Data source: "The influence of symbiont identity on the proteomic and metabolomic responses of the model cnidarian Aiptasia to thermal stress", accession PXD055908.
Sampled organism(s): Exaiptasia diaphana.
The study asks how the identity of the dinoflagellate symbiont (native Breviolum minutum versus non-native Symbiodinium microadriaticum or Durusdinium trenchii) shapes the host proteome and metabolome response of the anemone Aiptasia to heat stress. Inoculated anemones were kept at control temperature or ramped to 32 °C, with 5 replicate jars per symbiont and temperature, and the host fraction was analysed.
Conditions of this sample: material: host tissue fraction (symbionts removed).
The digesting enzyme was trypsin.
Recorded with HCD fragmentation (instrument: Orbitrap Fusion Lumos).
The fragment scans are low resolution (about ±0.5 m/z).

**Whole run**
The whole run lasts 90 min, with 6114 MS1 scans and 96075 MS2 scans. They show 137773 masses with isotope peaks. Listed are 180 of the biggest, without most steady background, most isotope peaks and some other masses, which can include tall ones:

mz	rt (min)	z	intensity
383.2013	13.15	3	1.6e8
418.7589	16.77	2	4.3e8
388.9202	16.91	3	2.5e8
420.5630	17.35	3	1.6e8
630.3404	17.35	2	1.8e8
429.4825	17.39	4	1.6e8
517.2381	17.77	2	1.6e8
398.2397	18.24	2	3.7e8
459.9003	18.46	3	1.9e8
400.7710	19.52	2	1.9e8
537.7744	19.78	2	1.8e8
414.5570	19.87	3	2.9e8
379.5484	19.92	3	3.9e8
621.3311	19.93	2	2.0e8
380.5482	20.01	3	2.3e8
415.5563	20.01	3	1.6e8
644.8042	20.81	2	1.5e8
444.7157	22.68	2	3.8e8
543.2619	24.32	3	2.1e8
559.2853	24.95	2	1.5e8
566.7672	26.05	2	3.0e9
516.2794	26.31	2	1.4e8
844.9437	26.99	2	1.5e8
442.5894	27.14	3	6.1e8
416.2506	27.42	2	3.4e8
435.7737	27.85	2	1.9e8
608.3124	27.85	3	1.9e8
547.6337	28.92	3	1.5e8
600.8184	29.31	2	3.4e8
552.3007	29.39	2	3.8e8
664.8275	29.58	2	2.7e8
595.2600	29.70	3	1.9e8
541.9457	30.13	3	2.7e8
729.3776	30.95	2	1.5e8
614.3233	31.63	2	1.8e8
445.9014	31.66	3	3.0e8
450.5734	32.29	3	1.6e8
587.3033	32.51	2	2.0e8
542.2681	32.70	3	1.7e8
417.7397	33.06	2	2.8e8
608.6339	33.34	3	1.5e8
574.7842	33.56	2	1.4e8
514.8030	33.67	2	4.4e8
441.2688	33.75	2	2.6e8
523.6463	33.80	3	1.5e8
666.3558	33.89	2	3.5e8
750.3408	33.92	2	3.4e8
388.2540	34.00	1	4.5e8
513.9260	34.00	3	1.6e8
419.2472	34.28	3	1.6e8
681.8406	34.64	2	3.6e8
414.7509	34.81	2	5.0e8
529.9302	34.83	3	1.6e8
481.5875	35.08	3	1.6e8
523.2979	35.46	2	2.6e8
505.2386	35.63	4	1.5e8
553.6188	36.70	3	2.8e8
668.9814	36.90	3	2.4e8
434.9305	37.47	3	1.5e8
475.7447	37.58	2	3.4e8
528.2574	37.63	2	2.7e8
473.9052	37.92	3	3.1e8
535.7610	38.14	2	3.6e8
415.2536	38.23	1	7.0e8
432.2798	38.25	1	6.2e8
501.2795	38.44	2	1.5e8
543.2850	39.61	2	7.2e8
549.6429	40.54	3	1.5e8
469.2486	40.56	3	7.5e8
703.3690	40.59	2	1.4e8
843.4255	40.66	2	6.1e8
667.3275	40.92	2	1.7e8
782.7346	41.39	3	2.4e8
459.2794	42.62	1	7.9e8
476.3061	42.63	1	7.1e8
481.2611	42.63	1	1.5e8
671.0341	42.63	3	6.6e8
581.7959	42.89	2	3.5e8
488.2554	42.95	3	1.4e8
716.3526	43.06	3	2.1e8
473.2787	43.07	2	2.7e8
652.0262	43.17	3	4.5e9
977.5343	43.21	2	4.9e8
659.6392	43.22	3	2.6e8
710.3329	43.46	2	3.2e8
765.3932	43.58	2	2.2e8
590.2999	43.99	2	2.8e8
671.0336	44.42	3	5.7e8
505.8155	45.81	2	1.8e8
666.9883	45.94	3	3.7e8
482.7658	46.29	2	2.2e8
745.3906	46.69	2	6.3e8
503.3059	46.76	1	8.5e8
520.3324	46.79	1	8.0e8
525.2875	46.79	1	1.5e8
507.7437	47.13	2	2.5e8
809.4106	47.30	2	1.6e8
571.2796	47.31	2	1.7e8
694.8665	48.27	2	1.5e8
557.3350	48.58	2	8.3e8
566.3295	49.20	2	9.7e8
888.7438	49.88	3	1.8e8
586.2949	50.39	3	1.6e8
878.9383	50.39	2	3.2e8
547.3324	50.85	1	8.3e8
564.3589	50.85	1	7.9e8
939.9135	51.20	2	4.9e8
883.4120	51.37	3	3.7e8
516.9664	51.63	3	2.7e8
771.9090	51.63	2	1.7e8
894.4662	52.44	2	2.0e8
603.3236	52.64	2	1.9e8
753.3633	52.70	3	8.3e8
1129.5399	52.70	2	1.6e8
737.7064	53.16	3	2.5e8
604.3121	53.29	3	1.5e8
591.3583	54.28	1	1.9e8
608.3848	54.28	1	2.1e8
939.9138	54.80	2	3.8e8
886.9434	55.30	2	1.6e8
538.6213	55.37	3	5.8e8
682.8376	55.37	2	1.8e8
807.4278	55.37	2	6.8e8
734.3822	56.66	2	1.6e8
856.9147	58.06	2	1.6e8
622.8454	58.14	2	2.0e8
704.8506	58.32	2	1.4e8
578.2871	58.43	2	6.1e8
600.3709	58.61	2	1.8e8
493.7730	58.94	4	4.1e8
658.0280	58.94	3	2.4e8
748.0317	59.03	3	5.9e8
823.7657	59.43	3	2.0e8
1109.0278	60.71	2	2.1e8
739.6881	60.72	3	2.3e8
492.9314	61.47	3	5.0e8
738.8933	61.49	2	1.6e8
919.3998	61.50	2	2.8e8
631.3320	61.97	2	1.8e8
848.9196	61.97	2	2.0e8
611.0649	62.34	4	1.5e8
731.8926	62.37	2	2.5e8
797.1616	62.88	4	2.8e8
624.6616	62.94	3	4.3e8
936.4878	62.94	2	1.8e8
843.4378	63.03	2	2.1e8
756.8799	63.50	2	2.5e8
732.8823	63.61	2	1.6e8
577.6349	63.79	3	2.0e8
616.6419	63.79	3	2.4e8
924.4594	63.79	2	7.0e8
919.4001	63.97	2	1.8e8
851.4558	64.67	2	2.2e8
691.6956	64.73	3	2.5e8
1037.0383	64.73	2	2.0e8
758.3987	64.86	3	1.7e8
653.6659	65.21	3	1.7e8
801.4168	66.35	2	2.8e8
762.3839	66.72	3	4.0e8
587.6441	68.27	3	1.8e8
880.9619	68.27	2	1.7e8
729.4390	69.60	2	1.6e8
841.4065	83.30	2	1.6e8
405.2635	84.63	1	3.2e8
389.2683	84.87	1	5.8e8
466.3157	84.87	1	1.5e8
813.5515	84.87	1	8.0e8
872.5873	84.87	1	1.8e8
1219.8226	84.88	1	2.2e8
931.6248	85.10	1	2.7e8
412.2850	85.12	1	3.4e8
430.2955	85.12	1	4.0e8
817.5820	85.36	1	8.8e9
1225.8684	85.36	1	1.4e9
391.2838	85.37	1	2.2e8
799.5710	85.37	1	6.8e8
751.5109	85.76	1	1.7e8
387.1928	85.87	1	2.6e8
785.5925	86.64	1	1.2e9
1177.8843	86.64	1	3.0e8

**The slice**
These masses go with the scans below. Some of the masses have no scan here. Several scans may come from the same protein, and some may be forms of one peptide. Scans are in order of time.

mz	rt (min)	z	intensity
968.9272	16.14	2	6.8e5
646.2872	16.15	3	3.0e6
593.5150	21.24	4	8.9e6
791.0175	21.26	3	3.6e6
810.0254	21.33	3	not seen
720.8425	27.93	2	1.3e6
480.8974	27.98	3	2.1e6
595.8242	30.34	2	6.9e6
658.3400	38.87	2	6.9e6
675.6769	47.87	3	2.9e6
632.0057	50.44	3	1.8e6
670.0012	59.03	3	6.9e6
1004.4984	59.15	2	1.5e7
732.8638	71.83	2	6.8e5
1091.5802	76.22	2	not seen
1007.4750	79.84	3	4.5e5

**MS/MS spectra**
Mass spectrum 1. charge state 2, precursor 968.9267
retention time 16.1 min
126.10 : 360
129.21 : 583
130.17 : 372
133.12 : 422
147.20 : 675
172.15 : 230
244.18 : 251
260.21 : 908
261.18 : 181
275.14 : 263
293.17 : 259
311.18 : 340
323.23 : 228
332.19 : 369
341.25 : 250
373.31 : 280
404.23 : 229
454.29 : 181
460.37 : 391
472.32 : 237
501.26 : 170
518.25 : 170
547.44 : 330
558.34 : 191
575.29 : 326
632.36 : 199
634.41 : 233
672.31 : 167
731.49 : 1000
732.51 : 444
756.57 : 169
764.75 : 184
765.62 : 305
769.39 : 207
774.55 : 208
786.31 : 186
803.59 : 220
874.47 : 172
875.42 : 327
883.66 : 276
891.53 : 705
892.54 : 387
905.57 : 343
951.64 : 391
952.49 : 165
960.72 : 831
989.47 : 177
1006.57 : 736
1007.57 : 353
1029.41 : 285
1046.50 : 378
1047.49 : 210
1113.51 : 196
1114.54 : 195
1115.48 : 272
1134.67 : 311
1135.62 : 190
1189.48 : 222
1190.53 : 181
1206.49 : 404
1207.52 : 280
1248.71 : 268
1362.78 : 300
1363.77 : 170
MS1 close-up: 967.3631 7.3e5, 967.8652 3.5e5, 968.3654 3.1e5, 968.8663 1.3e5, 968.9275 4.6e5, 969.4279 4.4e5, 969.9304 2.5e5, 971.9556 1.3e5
Assignments:
m/z 147.20: y1 +K
m/z 260.21: y2 +I
m/z 373.31: y3 +I
m/z 460.37: y4 +S
m/z 547.44: y5 +S
m/z 634.41: y6 +S
m/z 731.49: y7 +P
m/z 891.53: y8 +C(+57.02)
m/z 1006.57: y9 +D
m/z 1134.67: y10 +K
m/z 1248.71: y11 +N
m/z 1362.78: y12 +N
m/z 803.59: y14^2 +NE
m/z 883.66: y15^2 +C(+57.02)
m/z 172.15: b2 +GN
m/z 332.19: b3 +C(+57.02)
m/z 575.29: b5 +NE
m/z 1046.50: b9
m/z 1206.49: b10 +C(+57.02)
m/z 129.21: y1-H2O
m/z 989.47: y9-NH3
m/z 558.34: b5-NH3
m/z 672.31: b6-NH3
m/z 786.31: b7-NH3
m/z 1029.41: b9-NH3
m/z 1189.48: b10-NH3
m/z 874.47: y8-NH3 or y15-H2O^2
m/z 732.51: y7+i
m/z 892.54: y8+i
m/z 1007.57: y9+i
m/z 1047.49: b9+i
m/z 1135.62: y10+i
m/z 1190.53: b10-NH3+i
m/z 1207.52: b10+i
m/z 1363.77: y12+i
Potential peptides:
1) GNC(+57.02)NENNKDC(+57.02)PSSSIIK, probability 0.99
Protein: Uncharacterized protein (A0A913YED5)

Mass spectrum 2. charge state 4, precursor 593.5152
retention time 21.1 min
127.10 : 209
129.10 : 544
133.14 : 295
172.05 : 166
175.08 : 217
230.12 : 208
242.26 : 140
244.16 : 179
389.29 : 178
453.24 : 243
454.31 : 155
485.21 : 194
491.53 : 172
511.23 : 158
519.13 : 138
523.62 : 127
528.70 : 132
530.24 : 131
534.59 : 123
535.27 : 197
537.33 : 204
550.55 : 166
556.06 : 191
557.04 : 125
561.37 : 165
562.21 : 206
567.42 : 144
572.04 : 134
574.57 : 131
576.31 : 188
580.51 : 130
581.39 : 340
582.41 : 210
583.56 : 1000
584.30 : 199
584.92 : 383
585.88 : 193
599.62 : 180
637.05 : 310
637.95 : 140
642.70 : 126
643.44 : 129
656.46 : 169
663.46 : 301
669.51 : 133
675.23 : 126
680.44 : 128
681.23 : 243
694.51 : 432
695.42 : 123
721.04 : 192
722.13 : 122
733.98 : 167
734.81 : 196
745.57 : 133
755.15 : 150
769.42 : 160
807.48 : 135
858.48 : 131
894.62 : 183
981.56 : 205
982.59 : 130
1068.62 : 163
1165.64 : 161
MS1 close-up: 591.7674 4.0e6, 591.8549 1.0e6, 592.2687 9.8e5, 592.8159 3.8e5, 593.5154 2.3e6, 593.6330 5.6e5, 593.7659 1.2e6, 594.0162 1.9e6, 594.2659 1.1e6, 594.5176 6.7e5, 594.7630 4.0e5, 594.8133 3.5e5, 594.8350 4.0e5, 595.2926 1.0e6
Against scan 1, the neutral mass is about 434.19 Da heavier. Shared peaks include scan 1's b2. Moved by the same mass: that scan's y1 to 581.39 (y4 here), y2 to 694.51 (y5 here), y3 to 807.48 (y6 here), y4 to 894.62 (y7 here), y5 to 981.56 (y8 here).
Assignments:
m/z 175.08: y1 +R
m/z 453.24: y3 +YD
m/z 581.39: y4 +K
m/z 694.51: y5 +I
m/z 807.48: y6 +I
m/z 894.62: y7 +S
m/z 981.56: y8 +S
m/z 491.53: y8^2
m/z 1068.62: y9 +S
m/z 1165.64: y10 +P
m/z 583.56: y10^2
m/z 663.46: y11^2 +C(+57.02)
m/z 721.04: y12^2 +D
m/z 172.05: b2 +GN
m/z 695.42: y5+i
m/z 982.59: y8+i
Potential peptides:
1) GNC(+57.02)NENNKDC(+57.02)PSSSIIKYDR, probability 0.99
Protein: Uncharacterized protein (A0A913YED5)

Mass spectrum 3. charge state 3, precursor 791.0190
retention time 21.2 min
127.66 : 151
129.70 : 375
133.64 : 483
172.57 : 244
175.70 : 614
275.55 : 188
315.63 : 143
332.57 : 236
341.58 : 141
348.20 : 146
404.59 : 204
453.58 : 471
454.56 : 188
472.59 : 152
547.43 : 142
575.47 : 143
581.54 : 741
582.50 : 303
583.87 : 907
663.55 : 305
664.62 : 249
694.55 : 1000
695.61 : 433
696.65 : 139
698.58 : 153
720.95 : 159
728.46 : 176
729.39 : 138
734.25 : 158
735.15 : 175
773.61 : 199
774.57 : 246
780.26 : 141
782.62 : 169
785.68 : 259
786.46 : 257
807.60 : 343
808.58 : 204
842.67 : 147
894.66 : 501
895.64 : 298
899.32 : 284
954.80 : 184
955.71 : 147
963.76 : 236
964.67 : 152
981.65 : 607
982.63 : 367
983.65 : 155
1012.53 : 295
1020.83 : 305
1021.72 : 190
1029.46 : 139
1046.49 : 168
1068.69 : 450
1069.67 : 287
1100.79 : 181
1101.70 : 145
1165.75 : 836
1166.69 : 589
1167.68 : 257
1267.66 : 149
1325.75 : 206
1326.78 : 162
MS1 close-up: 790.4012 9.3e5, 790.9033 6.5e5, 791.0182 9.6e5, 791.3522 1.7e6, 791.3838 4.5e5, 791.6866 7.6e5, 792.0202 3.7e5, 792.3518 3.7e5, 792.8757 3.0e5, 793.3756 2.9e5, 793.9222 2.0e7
The same neutral mass as scan 2, in a different charge state and at about the same time. Shared peaks include that scan's y5, y6, y7, y8, y9, y10, y11^2 and y12^2.
Assignments:
m/z 581.54: y4
m/z 694.55: y5 +I
m/z 807.60: y6 +I
m/z 404.59: y6^2
m/z 894.66: y7 +S
m/z 981.65: y8 +S
m/z 1068.69: y9 +S
m/z 1165.75: y10 +P
m/z 1325.75: y11 +C(+57.02)
m/z 663.55: y11^2
m/z 720.95: y12^2 +D
m/z 899.32: y15^2 +NNK
m/z 963.76: y16^2 +E
m/z 1020.83: y17^2 +N
m/z 1100.79: y18^2 +C(+57.02)
m/z 734.25: y18^3
m/z 1046.49: b9
m/z 1029.46: b9-NH3
m/z 582.50: y4+i
m/z 695.61: y5+i
m/z 808.58: y6+i
m/z 895.64: y7+i
m/z 982.63: y8+i
m/z 1069.67: y9+i
m/z 1166.69: y10+i
m/z 1326.78: y11+i
Potential peptides:
1) GNC(+57.02)NENNKDC(+57.02)PSSSIIKYDR, probability 0.99
Protein: Uncharacterized protein (A0A913YED5)

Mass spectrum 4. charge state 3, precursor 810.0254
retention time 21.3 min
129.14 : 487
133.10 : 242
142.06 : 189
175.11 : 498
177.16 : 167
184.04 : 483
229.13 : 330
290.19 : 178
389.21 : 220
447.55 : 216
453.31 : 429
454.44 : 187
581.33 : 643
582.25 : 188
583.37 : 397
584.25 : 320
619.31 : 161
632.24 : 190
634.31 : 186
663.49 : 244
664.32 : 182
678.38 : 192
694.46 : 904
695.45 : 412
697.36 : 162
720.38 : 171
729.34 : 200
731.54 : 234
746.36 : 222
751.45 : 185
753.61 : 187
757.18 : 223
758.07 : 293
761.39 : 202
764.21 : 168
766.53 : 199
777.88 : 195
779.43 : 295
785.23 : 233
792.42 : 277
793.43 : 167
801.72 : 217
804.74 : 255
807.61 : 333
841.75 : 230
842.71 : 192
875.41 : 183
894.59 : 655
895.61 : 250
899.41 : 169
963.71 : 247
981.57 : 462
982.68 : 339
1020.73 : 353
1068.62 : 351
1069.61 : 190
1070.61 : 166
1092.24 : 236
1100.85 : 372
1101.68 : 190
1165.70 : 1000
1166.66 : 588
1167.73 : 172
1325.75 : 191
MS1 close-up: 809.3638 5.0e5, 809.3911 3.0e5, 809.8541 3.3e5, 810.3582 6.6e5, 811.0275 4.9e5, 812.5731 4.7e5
Relative to scan 3, the neutral mass is about 57.02 Da heavier. The peaks in common include scan 3's y9, y10, y11, y11^2, y15^2, y16^2, y17^2 and y18^2.
Assignments:
m/z 175.11: y1 +R
m/z 290.19: y2 +D
m/z 453.31: y3 +Y
m/z 581.33: y4 +K
m/z 694.46: y5 +I
m/z 807.61: y6 +I
m/z 894.59: y7 +S
m/z 981.57: y8 +S
m/z 1068.62: y9 +S
m/z 1165.70: y10 +P
m/z 583.37: y10^2
m/z 1325.75: y11 +C(+57.02)
m/z 663.49: y11^2
m/z 785.23: y13^2 +KD
m/z 899.41: y15^2 +NN
m/z 963.71: y16^2 +E
m/z 1020.73: y17^2 +N
m/z 1100.85: y18^2 +C(+57.02)
m/z 229.13: b2 +(+57.02)-GN
m/z 389.21: b3 +C(+57.02)
m/z 746.36: b6 +NEN
m/z 729.34: b6-NH3
m/z 632.24: b5 or b10^2
m/z 582.25: y4+i
m/z 695.45: y5+i
m/z 895.61: y7+i
m/z 982.68: y8+i
m/z 1069.61: y9+i
m/z 1166.66: y10+i
Potential peptides:
1) (+57.02)-GNC(+57.02)NENNKDC(+57.02)PSSSIIKYDR, probability 0.70
2) anything else, probability 0.30
Protein: Uncharacterized protein (A0A913YED5), if the peptide is right

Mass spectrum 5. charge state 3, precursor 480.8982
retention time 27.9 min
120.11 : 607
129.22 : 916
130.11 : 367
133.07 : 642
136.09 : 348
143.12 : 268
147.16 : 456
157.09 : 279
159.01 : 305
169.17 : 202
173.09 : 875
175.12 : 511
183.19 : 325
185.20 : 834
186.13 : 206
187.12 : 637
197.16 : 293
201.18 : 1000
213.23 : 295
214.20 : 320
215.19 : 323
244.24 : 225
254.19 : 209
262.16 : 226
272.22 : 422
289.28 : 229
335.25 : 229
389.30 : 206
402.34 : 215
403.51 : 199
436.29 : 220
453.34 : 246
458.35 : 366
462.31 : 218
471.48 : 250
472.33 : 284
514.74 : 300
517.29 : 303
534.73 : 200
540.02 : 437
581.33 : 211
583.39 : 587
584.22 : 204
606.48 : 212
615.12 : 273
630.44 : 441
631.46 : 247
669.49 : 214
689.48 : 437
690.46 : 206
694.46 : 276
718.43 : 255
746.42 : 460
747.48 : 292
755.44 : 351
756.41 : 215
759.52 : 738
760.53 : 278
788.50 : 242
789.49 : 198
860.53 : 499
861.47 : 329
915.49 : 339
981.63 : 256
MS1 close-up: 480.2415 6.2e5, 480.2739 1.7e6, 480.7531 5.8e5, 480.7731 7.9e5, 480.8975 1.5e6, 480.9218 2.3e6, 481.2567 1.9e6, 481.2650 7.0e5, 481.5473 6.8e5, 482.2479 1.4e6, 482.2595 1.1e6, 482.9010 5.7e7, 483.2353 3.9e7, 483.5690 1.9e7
Compared with scan 2, the neutral mass is about 930.36 Da lighter. The peaks in common include scan 2's y1, y3, y4, y5, y8 and y10^2.
Assignments:
m/z 175.12: y1 +R
m/z 453.34: y3 +YD
m/z 581.33: y4 +K
m/z 694.46: y5 +I
m/z 981.63: y8 +SSI
m/z 534.73: y9^2 +S
m/z 583.39: y10^2 +P
m/z 860.53: b8
m/z 157.09: y1-H2O
m/z 136.09: imm Y
m/z 861.47: b8+i
Potential peptides:
1) DC(+57.02)PSSSIIKYDR, probability 0.90
Protein: Uncharacterized protein (A0A913YED5)

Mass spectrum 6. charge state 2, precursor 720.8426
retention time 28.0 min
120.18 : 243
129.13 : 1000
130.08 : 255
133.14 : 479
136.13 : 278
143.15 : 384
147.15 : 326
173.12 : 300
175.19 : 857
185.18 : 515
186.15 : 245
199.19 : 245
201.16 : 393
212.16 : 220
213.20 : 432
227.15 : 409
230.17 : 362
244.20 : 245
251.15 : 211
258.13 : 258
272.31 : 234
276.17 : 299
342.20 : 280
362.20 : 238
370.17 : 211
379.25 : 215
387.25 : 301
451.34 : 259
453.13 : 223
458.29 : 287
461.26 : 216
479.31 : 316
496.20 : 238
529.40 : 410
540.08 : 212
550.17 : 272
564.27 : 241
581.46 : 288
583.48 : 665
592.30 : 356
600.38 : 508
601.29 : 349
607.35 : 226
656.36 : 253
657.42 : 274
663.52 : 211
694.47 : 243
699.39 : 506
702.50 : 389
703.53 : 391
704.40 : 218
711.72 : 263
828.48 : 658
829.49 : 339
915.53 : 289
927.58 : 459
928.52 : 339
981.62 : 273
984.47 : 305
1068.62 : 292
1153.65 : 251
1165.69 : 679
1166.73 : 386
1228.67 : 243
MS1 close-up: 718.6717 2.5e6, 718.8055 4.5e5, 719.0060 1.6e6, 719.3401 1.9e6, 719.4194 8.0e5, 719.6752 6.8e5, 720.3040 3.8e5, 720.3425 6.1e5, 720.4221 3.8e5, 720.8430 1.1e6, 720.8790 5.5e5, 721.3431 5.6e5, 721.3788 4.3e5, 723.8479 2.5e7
Same neutral mass as scan 5, at another charge and at about the same time. Recurring here: that scan's y1, y3, y4, y5, y8 and y10^2.
Assignments:
m/z 175.19: y1 +R
m/z 453.13: y3 +YD
m/z 581.46: y4 +K
m/z 694.47: y5 +I
m/z 981.62: y8 +SSI
m/z 1068.62: y9 +S
m/z 1165.69: y10 +P
m/z 583.48: y10^2
m/z 663.52: y11^2 +C(+57.02)
m/z 276.17: b2 +DC(+57.02)
m/z 564.27: y4-NH3
m/z 258.13: b2-H2O
m/z 711.72: precursor-H2O^2
m/z 136.13: imm Y
m/z 1166.73: y10+i
Potential peptides:
1) DC(+57.02)PSSSIIKYDR, probability 0.99
Protein: Uncharacterized protein (A0A913YED5)

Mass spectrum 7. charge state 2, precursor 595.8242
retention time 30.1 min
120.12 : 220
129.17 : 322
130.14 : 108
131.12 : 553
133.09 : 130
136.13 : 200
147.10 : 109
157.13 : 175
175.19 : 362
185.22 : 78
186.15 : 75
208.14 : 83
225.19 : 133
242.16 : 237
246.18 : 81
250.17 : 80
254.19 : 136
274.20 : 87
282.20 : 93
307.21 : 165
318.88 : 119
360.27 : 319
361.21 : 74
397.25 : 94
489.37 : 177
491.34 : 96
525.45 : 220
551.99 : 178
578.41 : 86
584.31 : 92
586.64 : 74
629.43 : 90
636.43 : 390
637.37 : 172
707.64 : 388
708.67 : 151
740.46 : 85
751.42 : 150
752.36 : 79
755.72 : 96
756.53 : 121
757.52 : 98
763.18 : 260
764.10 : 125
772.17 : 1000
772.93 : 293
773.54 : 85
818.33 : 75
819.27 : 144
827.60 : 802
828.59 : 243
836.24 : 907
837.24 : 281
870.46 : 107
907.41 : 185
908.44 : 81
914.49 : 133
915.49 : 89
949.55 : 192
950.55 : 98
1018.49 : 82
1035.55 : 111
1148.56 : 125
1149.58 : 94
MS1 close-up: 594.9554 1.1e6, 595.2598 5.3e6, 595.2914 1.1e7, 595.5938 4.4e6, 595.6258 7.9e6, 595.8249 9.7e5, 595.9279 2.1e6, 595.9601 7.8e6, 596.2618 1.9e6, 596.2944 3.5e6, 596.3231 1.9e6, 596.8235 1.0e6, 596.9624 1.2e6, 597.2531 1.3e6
Assignments: none
Potential peptides: no reliable match

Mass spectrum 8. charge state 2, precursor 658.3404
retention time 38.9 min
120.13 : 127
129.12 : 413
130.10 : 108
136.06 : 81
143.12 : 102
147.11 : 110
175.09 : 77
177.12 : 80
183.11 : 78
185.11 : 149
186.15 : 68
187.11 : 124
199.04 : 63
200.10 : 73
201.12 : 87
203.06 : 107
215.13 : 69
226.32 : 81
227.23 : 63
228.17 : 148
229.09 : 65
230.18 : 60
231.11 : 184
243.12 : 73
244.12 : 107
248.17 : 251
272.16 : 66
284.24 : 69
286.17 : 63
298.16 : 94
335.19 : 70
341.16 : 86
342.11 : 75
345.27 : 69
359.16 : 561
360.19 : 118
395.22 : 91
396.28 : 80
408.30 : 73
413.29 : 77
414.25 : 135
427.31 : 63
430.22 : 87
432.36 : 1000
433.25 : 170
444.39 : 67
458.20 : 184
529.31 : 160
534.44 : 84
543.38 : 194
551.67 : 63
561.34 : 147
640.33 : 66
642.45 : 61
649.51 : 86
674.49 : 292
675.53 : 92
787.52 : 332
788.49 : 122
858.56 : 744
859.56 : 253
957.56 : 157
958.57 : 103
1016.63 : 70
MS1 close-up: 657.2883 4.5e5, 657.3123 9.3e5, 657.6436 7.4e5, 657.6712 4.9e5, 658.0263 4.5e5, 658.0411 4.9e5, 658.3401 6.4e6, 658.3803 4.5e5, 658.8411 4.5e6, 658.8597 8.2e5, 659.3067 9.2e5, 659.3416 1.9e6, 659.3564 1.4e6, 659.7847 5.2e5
Assignments:
m/z 147.11: y1 +K
m/z 248.17: y2 +T
m/z 335.19: y3 +S
m/z 432.36: y4 +P
m/z 561.34: y5 +E
m/z 674.49: y6 +L
m/z 787.52: y7 +I
m/z 858.56: y8 +A
m/z 957.56: y9 +V
m/z 231.11: b2 +DD
m/z 359.16: b3 +Q
m/z 458.20: b4 +V
m/z 529.31: b5 +A
m/z 642.45: b6 +I
m/z 129.12: y1-H2O
m/z 414.25: y4-H2O
m/z 341.16: b3-H2O
m/z 203.06: a2
m/z 430.22: a4
m/z 543.38: y10^2 or y5-H2O
m/z 649.51: precursor-H2O^2
m/z 360.19: b3+i
m/z 433.25: y4+i
m/z 675.53: y6+i
m/z 788.49: y7+i
m/z 859.56: y8+i
m/z 958.57: y9+i
Potential peptides:
1) DDQVAILEPSTK, probability 0.99
Protein: Vitelline membrane outer layer protein 1 homolog (A0A913WQK0)

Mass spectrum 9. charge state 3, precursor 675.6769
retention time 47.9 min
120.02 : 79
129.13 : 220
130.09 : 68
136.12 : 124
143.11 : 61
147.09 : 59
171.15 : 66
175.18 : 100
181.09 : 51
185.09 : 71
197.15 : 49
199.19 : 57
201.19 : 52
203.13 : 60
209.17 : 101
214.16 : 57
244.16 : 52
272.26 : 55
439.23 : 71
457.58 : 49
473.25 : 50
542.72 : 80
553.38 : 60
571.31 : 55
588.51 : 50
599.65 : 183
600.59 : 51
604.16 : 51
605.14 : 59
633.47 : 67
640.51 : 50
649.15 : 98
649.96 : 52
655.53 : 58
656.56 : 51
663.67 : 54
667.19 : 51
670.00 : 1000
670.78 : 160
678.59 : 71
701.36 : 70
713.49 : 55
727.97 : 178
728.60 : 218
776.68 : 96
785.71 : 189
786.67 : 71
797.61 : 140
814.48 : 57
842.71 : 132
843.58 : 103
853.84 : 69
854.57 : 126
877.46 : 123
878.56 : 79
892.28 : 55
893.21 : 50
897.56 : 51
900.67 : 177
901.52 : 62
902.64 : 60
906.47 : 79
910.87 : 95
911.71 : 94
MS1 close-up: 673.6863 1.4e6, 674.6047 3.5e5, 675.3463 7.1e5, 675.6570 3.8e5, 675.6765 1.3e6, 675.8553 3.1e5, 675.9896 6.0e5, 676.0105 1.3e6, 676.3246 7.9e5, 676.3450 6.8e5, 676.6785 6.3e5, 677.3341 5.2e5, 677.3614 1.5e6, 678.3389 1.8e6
Assignments:
m/z 175.18: y1 +R
m/z 272.26: y2 +P
m/z 701.36: y5 +LC(+57.02)R
m/z 814.48: y6 +L
m/z 599.65: y10^2
m/z 649.15: y11^2 +V
m/z 727.97: y13^2 +TG
m/z 785.71: y14^2 +D
m/z 842.71: y15^2 +D
m/z 900.67: y16^2 +D
m/z 877.46: b16^2
m/z 776.68: y14-H2O^2
m/z 209.17: b2-NH3
m/z 670.00: precursor-H2O^3
Potential peptides:
1) QPDDDTGVNGIVLLC(+57.02)RPR, probability 0.99
Protein: Vitelline membrane outer layer protein 1 homolog (A0A913WQK0)

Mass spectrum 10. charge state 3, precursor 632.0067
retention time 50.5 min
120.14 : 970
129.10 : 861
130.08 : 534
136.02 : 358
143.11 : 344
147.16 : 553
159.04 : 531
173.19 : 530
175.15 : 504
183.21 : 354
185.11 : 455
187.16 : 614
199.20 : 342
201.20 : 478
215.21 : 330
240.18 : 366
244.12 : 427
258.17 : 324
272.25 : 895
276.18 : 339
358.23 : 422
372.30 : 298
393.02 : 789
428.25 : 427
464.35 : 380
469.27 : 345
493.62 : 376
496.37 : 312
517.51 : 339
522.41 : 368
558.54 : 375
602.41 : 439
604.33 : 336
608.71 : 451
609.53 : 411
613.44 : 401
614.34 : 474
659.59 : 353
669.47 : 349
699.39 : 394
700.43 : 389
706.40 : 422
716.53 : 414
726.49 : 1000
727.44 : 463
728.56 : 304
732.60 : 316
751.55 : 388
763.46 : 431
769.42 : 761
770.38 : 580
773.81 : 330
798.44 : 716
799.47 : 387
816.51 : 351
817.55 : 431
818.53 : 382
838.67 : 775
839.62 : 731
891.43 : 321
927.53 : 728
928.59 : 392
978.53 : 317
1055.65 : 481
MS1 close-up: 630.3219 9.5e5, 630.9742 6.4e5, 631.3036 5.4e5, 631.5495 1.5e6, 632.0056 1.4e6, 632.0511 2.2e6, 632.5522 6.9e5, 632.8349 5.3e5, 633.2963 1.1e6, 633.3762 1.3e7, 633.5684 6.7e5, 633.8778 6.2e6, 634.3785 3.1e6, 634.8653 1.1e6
Assignments:
m/z 147.16: y1 +K
m/z 276.18: y2 +E
m/z 522.41: y4 +FV
m/z 669.47: y5 +F
m/z 726.49: y6 +G
m/z 201.20: b2 +LS
m/z 272.25: b3 +A
m/z 428.25: b4 +R
m/z 699.39: b7 +PSS
m/z 798.44: b8 +V
m/z 927.53: b9 +E
m/z 464.35: b9^2
m/z 1055.65: b10 +Q
m/z 613.44: b12^2 +IG
m/z 173.19: a2
m/z 120.14: imm F
m/z 727.44: y6+i
m/z 799.47: b8+i
m/z 928.59: b9+i
Potential peptides:
1) LSARPSSVEQIGFFVEK, probability 0.99
Protein: 2-hydroxyacyl-CoA lyase 1 (A0A913XCW9)

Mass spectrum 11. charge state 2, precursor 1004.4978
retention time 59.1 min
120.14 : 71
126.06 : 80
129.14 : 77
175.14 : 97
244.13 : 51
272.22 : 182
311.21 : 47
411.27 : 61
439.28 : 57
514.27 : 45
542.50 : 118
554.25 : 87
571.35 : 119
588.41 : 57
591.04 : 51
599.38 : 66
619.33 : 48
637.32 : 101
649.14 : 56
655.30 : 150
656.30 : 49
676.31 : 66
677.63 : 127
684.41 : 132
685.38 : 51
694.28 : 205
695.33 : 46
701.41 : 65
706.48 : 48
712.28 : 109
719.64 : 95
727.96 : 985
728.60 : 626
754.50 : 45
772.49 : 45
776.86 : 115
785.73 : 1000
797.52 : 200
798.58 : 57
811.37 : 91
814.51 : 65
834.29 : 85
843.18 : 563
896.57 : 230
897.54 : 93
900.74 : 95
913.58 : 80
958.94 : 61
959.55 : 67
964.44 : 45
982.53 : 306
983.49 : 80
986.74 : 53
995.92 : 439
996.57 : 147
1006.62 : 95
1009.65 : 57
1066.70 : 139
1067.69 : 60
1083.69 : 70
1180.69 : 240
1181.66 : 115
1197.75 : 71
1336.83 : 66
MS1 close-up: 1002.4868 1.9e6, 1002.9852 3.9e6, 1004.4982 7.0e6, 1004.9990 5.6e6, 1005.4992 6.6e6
Against scan 9, the neutral mass is about 17.03 Da lighter. The peaks in common include scan 9's y5, y6, y10^2, y11^2, y13^2, y14^2, y15^2 and y16^2.
Assignments:
m/z 175.14: y1 +R
m/z 272.22: y2 +P
m/z 588.41: y4 +C(+57.02)R
m/z 701.41: y5 +L
m/z 814.51: y6 +L
m/z 913.58: y7 +V
m/z 1083.69: y9 +GI
m/z 542.50: y9^2
m/z 1197.75: y10 +N
m/z 599.38: y10^2
m/z 649.14: y11^2 +V
m/z 677.63: y12^2 +G
m/z 727.96: y13^2 +T
m/z 785.73: y14^2 +D
m/z 843.18: y15^2 +D
m/z 900.74: y16^2 +D
m/z 439.28: b4
m/z 554.25: b5 +D
m/z 655.30: b6 +T
m/z 712.28: b7 +G
m/z 811.37: b8 +V
m/z 982.53: b10 +NG
m/z 571.35: y4-NH3
m/z 684.41: y5-NH3
m/z 797.52: y6-NH3
m/z 896.57: y7-NH3
m/z 1009.65: y8-NH3
m/z 1066.70: y9-NH3
m/z 1180.69: y10-NH3
m/z 1336.83: y12-NH3
m/z 637.32: b6-H2O
m/z 694.28: b7-H2O
m/z 964.44: b10-H2O
m/z 995.92: precursor-H2O^2
m/z 656.30: b6+i
m/z 685.38: y5-NH3+i
m/z 798.58: y6-NH3+i
m/z 897.54: y7-NH3+i
m/z 983.49: b10+i
m/z 1067.69: y9-NH3+i
m/z 1181.66: y10-NH3+i
Potential peptides:
1) (-17.03)-QPDDDTGVNGIVLLC(+57.02)RPR, probability 0.99
Protein: Vitelline membrane outer layer protein 1 homolog (A0A913WQK0)

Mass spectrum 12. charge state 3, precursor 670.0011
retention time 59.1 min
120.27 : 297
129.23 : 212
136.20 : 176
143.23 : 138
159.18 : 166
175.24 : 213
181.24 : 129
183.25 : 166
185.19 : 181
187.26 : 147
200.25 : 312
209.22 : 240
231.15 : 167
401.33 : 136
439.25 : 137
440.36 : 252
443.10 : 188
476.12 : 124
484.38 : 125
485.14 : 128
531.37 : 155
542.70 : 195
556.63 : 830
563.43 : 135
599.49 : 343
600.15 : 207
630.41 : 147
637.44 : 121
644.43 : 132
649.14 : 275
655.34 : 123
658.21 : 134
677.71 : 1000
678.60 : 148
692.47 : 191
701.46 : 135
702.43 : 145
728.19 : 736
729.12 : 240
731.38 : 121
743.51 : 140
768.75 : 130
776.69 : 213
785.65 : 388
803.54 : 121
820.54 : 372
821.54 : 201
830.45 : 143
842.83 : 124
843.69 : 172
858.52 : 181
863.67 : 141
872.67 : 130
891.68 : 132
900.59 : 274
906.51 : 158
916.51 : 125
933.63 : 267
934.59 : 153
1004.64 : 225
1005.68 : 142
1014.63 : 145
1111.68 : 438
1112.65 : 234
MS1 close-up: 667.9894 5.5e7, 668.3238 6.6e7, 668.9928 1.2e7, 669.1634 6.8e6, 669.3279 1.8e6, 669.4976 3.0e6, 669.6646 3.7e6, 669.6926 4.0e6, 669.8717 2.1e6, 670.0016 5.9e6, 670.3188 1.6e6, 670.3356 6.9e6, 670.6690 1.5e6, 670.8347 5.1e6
The same neutral mass as scan 11, at another charge and at about the same time. The peaks in common include scan 11's y9^2, y10^2, y11^2, y12^2, y13^2, y14^2, y15^2 and y16^2.
Assignments:
m/z 175.24: y1 +R
m/z 701.46: y5
m/z 542.70: y9^2
m/z 599.49: y10^2 +N
m/z 649.14: y11^2 +V
m/z 677.71: y12^2 +G
m/z 728.19: y13^2 +T
m/z 785.65: y14^2 +D
m/z 842.83: y15^2 +D
m/z 900.59: y16^2 +D
m/z 209.22: b2 +(-17.03)-QP
m/z 439.25: b4 +DD
m/z 655.34: b6 +DT
Potential peptides:
1) (-17.03)-QPDDDTGVNGIVLLC(+57.02)RPR, probability 0.99
Protein: Vitelline membrane outer layer protein 1 homolog (A0A913WQK0)

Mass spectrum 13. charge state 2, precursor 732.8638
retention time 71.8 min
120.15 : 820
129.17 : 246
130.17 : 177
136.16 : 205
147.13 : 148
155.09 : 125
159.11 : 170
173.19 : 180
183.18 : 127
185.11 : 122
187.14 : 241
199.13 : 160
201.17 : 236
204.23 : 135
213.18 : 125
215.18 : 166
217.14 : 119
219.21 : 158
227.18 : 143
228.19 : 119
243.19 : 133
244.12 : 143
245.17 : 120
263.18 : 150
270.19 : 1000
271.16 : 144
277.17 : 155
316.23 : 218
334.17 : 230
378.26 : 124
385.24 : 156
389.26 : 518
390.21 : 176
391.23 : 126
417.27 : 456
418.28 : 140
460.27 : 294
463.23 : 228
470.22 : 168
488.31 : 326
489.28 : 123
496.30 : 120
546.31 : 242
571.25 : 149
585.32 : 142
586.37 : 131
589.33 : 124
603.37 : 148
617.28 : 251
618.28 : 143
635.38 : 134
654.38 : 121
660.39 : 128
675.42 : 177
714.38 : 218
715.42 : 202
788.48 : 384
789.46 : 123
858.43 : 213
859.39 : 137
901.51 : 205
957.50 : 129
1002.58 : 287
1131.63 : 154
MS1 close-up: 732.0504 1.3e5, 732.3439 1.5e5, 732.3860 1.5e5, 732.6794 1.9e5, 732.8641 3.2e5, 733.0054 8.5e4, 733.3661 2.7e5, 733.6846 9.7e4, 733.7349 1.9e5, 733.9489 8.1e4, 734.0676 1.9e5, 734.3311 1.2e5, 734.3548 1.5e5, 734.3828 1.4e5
Assignments:
m/z 147.13: y1 +K
m/z 204.23: y2 +G
m/z 546.31: y5 +NVE
m/z 788.48: y7 +LE
m/z 1002.58: y9 +TI
m/z 1131.63: y10 +E
m/z 187.14: b2 +DA
m/z 334.17: b3 +F
m/z 463.23: b4 +E
m/z 129.17: y1-H2O
m/z 159.11: a2
m/z 316.23: y3-NH3 or b3-H2O
m/z 675.42: y6 or y12^2
m/z 901.51: y8 or b8-H2O
m/z 120.15: imm F
m/z 789.46: y7+i
Potential peptides:
1) DAFETILENVEGK, probability 0.99
Protein: GTP cyclohydrolase 1 (A0A913Y1Z1)

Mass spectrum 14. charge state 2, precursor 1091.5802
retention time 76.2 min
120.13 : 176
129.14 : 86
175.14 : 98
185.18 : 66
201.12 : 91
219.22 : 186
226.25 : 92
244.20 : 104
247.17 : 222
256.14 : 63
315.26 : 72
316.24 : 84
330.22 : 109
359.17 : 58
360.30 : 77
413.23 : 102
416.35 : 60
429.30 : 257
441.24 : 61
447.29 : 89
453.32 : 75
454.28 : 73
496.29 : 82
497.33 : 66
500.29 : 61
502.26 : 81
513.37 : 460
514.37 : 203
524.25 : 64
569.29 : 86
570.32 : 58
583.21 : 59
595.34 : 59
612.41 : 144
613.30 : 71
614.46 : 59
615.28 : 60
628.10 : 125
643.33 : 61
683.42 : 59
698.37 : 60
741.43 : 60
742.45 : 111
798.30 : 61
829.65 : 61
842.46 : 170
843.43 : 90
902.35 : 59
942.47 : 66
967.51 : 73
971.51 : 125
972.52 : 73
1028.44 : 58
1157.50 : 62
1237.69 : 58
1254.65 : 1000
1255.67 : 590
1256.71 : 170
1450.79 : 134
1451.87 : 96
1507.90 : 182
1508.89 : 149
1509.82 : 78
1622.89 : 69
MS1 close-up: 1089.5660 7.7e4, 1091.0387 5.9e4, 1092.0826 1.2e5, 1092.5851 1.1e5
Assignments:
m/z 175.14: y1 +R
m/z 359.17: y3 +AI
m/z 416.35: y4 +G
m/z 513.37: y5 +P
m/z 612.41: y6 +V
m/z 741.43: y7 +E
m/z 842.46: y8 +T
m/z 971.51: y9 +E
m/z 1157.50: y10 +W
m/z 1254.65: y11 +P
m/z 628.10: y11^2
m/z 1450.79: y13 +PV
m/z 1507.90: y14 +G
m/z 1622.89: y15 +D
m/z 247.17: b2 +FV
m/z 360.30: b3 +I
m/z 447.29: b4 +S
m/z 829.65: b8
m/z 496.29: y5-NH3
m/z 595.34: y6-NH3
m/z 1237.69: y11-NH3
m/z 429.30: b4-H2O
m/z 219.22: a2
m/z 514.37: y5+i
m/z 613.30: y6+i
m/z 843.43: y8+i
m/z 972.52: y9+i
m/z 1255.67: y11+i
m/z 1451.87: y13+i
m/z 1508.89: y14+i
Potential peptides:
1) FVISLDGPVPWETEVPGAIR, probability 0.99
Protein: Protein OSCP1 (A0A913WU69)

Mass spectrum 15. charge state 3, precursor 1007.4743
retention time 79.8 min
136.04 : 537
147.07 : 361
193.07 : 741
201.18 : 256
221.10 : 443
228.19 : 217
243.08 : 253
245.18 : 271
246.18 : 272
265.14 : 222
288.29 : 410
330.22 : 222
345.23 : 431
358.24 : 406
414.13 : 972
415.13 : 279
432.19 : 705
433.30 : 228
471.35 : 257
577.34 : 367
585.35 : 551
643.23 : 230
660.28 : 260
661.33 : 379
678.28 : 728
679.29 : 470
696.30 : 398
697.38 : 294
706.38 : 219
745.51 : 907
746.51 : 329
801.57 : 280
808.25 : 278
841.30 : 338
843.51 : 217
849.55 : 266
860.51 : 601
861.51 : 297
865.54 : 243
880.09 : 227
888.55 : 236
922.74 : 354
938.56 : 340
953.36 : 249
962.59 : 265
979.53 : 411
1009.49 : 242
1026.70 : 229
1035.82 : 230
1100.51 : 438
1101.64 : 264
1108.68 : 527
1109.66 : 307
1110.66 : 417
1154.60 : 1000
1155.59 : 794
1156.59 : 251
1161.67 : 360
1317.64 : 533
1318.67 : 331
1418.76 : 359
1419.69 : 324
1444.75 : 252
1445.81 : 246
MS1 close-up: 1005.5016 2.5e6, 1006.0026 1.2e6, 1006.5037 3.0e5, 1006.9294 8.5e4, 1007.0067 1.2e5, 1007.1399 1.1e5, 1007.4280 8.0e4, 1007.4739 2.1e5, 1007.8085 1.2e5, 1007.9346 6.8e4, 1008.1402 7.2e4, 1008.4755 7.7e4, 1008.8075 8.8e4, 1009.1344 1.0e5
Assignments:
m/z 147.07: y1 +K
m/z 246.18: y2 +V
m/z 345.23: y3 +V
m/z 801.57: y7
m/z 938.56: y8 +H
m/z 1444.75: y12
m/z 808.25: y14^2 +AV
m/z 865.54: y15^2 +D
m/z 577.34: y15^3
m/z 922.74: y16^2 +N
m/z 1035.82: y18^2 +LL
m/z 1100.51: y19^2 +E
m/z 221.10: b2 +GY
m/z 706.38: b6
m/z 228.19: y2-H2O
m/z 1026.70: y18-H2O^2
m/z 193.07: a2
m/z 136.04: imm Y
m/z 1445.81: y12+i
Potential peptides:
1) GYEENLDELLNDAVFDEDHDELVVVK picked at isotope +1, probability 0.90
2) GYEENLDELLN(+0.98)DAVFDEDHDELVVVK, probability 0.05
Protein: GTP cyclohydrolase 1 (A0A913Y1Z1)

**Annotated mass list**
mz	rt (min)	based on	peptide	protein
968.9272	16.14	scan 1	GNC(+57.02)NENNKDC(+57.02)PSSSIIK	Uncharacterized protein (A0A913YED5)
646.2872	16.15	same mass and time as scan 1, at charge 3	GNC(+57.02)NENNKDC(+57.02)PSSSIIK	Uncharacterized protein (A0A913YED5)
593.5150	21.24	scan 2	GNC(+57.02)NENNKDC(+57.02)PSSSIIKYDR	Uncharacterized protein (A0A913YED5)
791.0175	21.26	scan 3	GNC(+57.02)NENNKDC(+57.02)PSSSIIKYDR	Uncharacterized protein (A0A913YED5)
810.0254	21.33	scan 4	(+57.02)-GNC(+57.02)NENNKDC(+57.02)PSSSIIKYDR (uncertain)	Uncharacterized protein (A0A913YED5), if the peptide is right
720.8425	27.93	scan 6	DC(+57.02)PSSSIIKYDR	Uncharacterized protein (A0A913YED5)
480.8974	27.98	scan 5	DC(+57.02)PSSSIIKYDR	Uncharacterized protein (A0A913YED5)
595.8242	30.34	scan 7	unassigned	-
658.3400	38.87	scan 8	DDQVAILEPSTK	Vitelline membrane outer layer protein 1 homolog (A0A913WQK0)
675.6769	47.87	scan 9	QPDDDTGVNGIVLLC(+57.02)RPR	Vitelline membrane outer layer protein 1 homolog (A0A913WQK0)
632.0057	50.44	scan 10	LSARPSSVEQIGFFVEK	2-hydroxyacyl-CoA lyase 1 (A0A913XCW9)
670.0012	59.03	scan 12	(-17.03)-QPDDDTGVNGIVLLC(+57.02)RPR	Vitelline membrane outer layer protein 1 homolog (A0A913WQK0)
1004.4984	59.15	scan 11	(-17.03)-QPDDDTGVNGIVLLC(+57.02)RPR	Vitelline membrane outer layer protein 1 homolog (A0A913WQK0)
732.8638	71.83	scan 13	DAFETILENVEGK	GTP cyclohydrolase 1 (A0A913Y1Z1)
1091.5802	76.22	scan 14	FVISLDGPVPWETEVPGAIR	Protein OSCP1 (A0A913WU69)
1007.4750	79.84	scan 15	GYEENLDELLNDAVFDEDHDELVVVK picked at isotope +1	GTP cyclohydrolase 1 (A0A913Y1Z1)

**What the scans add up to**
- Scans 1, 2, 3, 5 and 6: 3 peptides of Uncharacterized protein (A0A913YED5). These scans cover residues 33-52 of its 118 residues. Scan 4 may belong here too.
- Scans 8, 9, 11 and 12: 2 peptides of Vitelline membrane outer layer protein 1 homolog (A0A913WQK0). These scans cover residues 24-35 and 65-82 of its 202 residues.
- Scans 13 and 15: 2 peptides of GTP cyclohydrolase 1 (A0A913Y1Z1). These scans cover residues 46-58 and 82-107 of its 223 residues.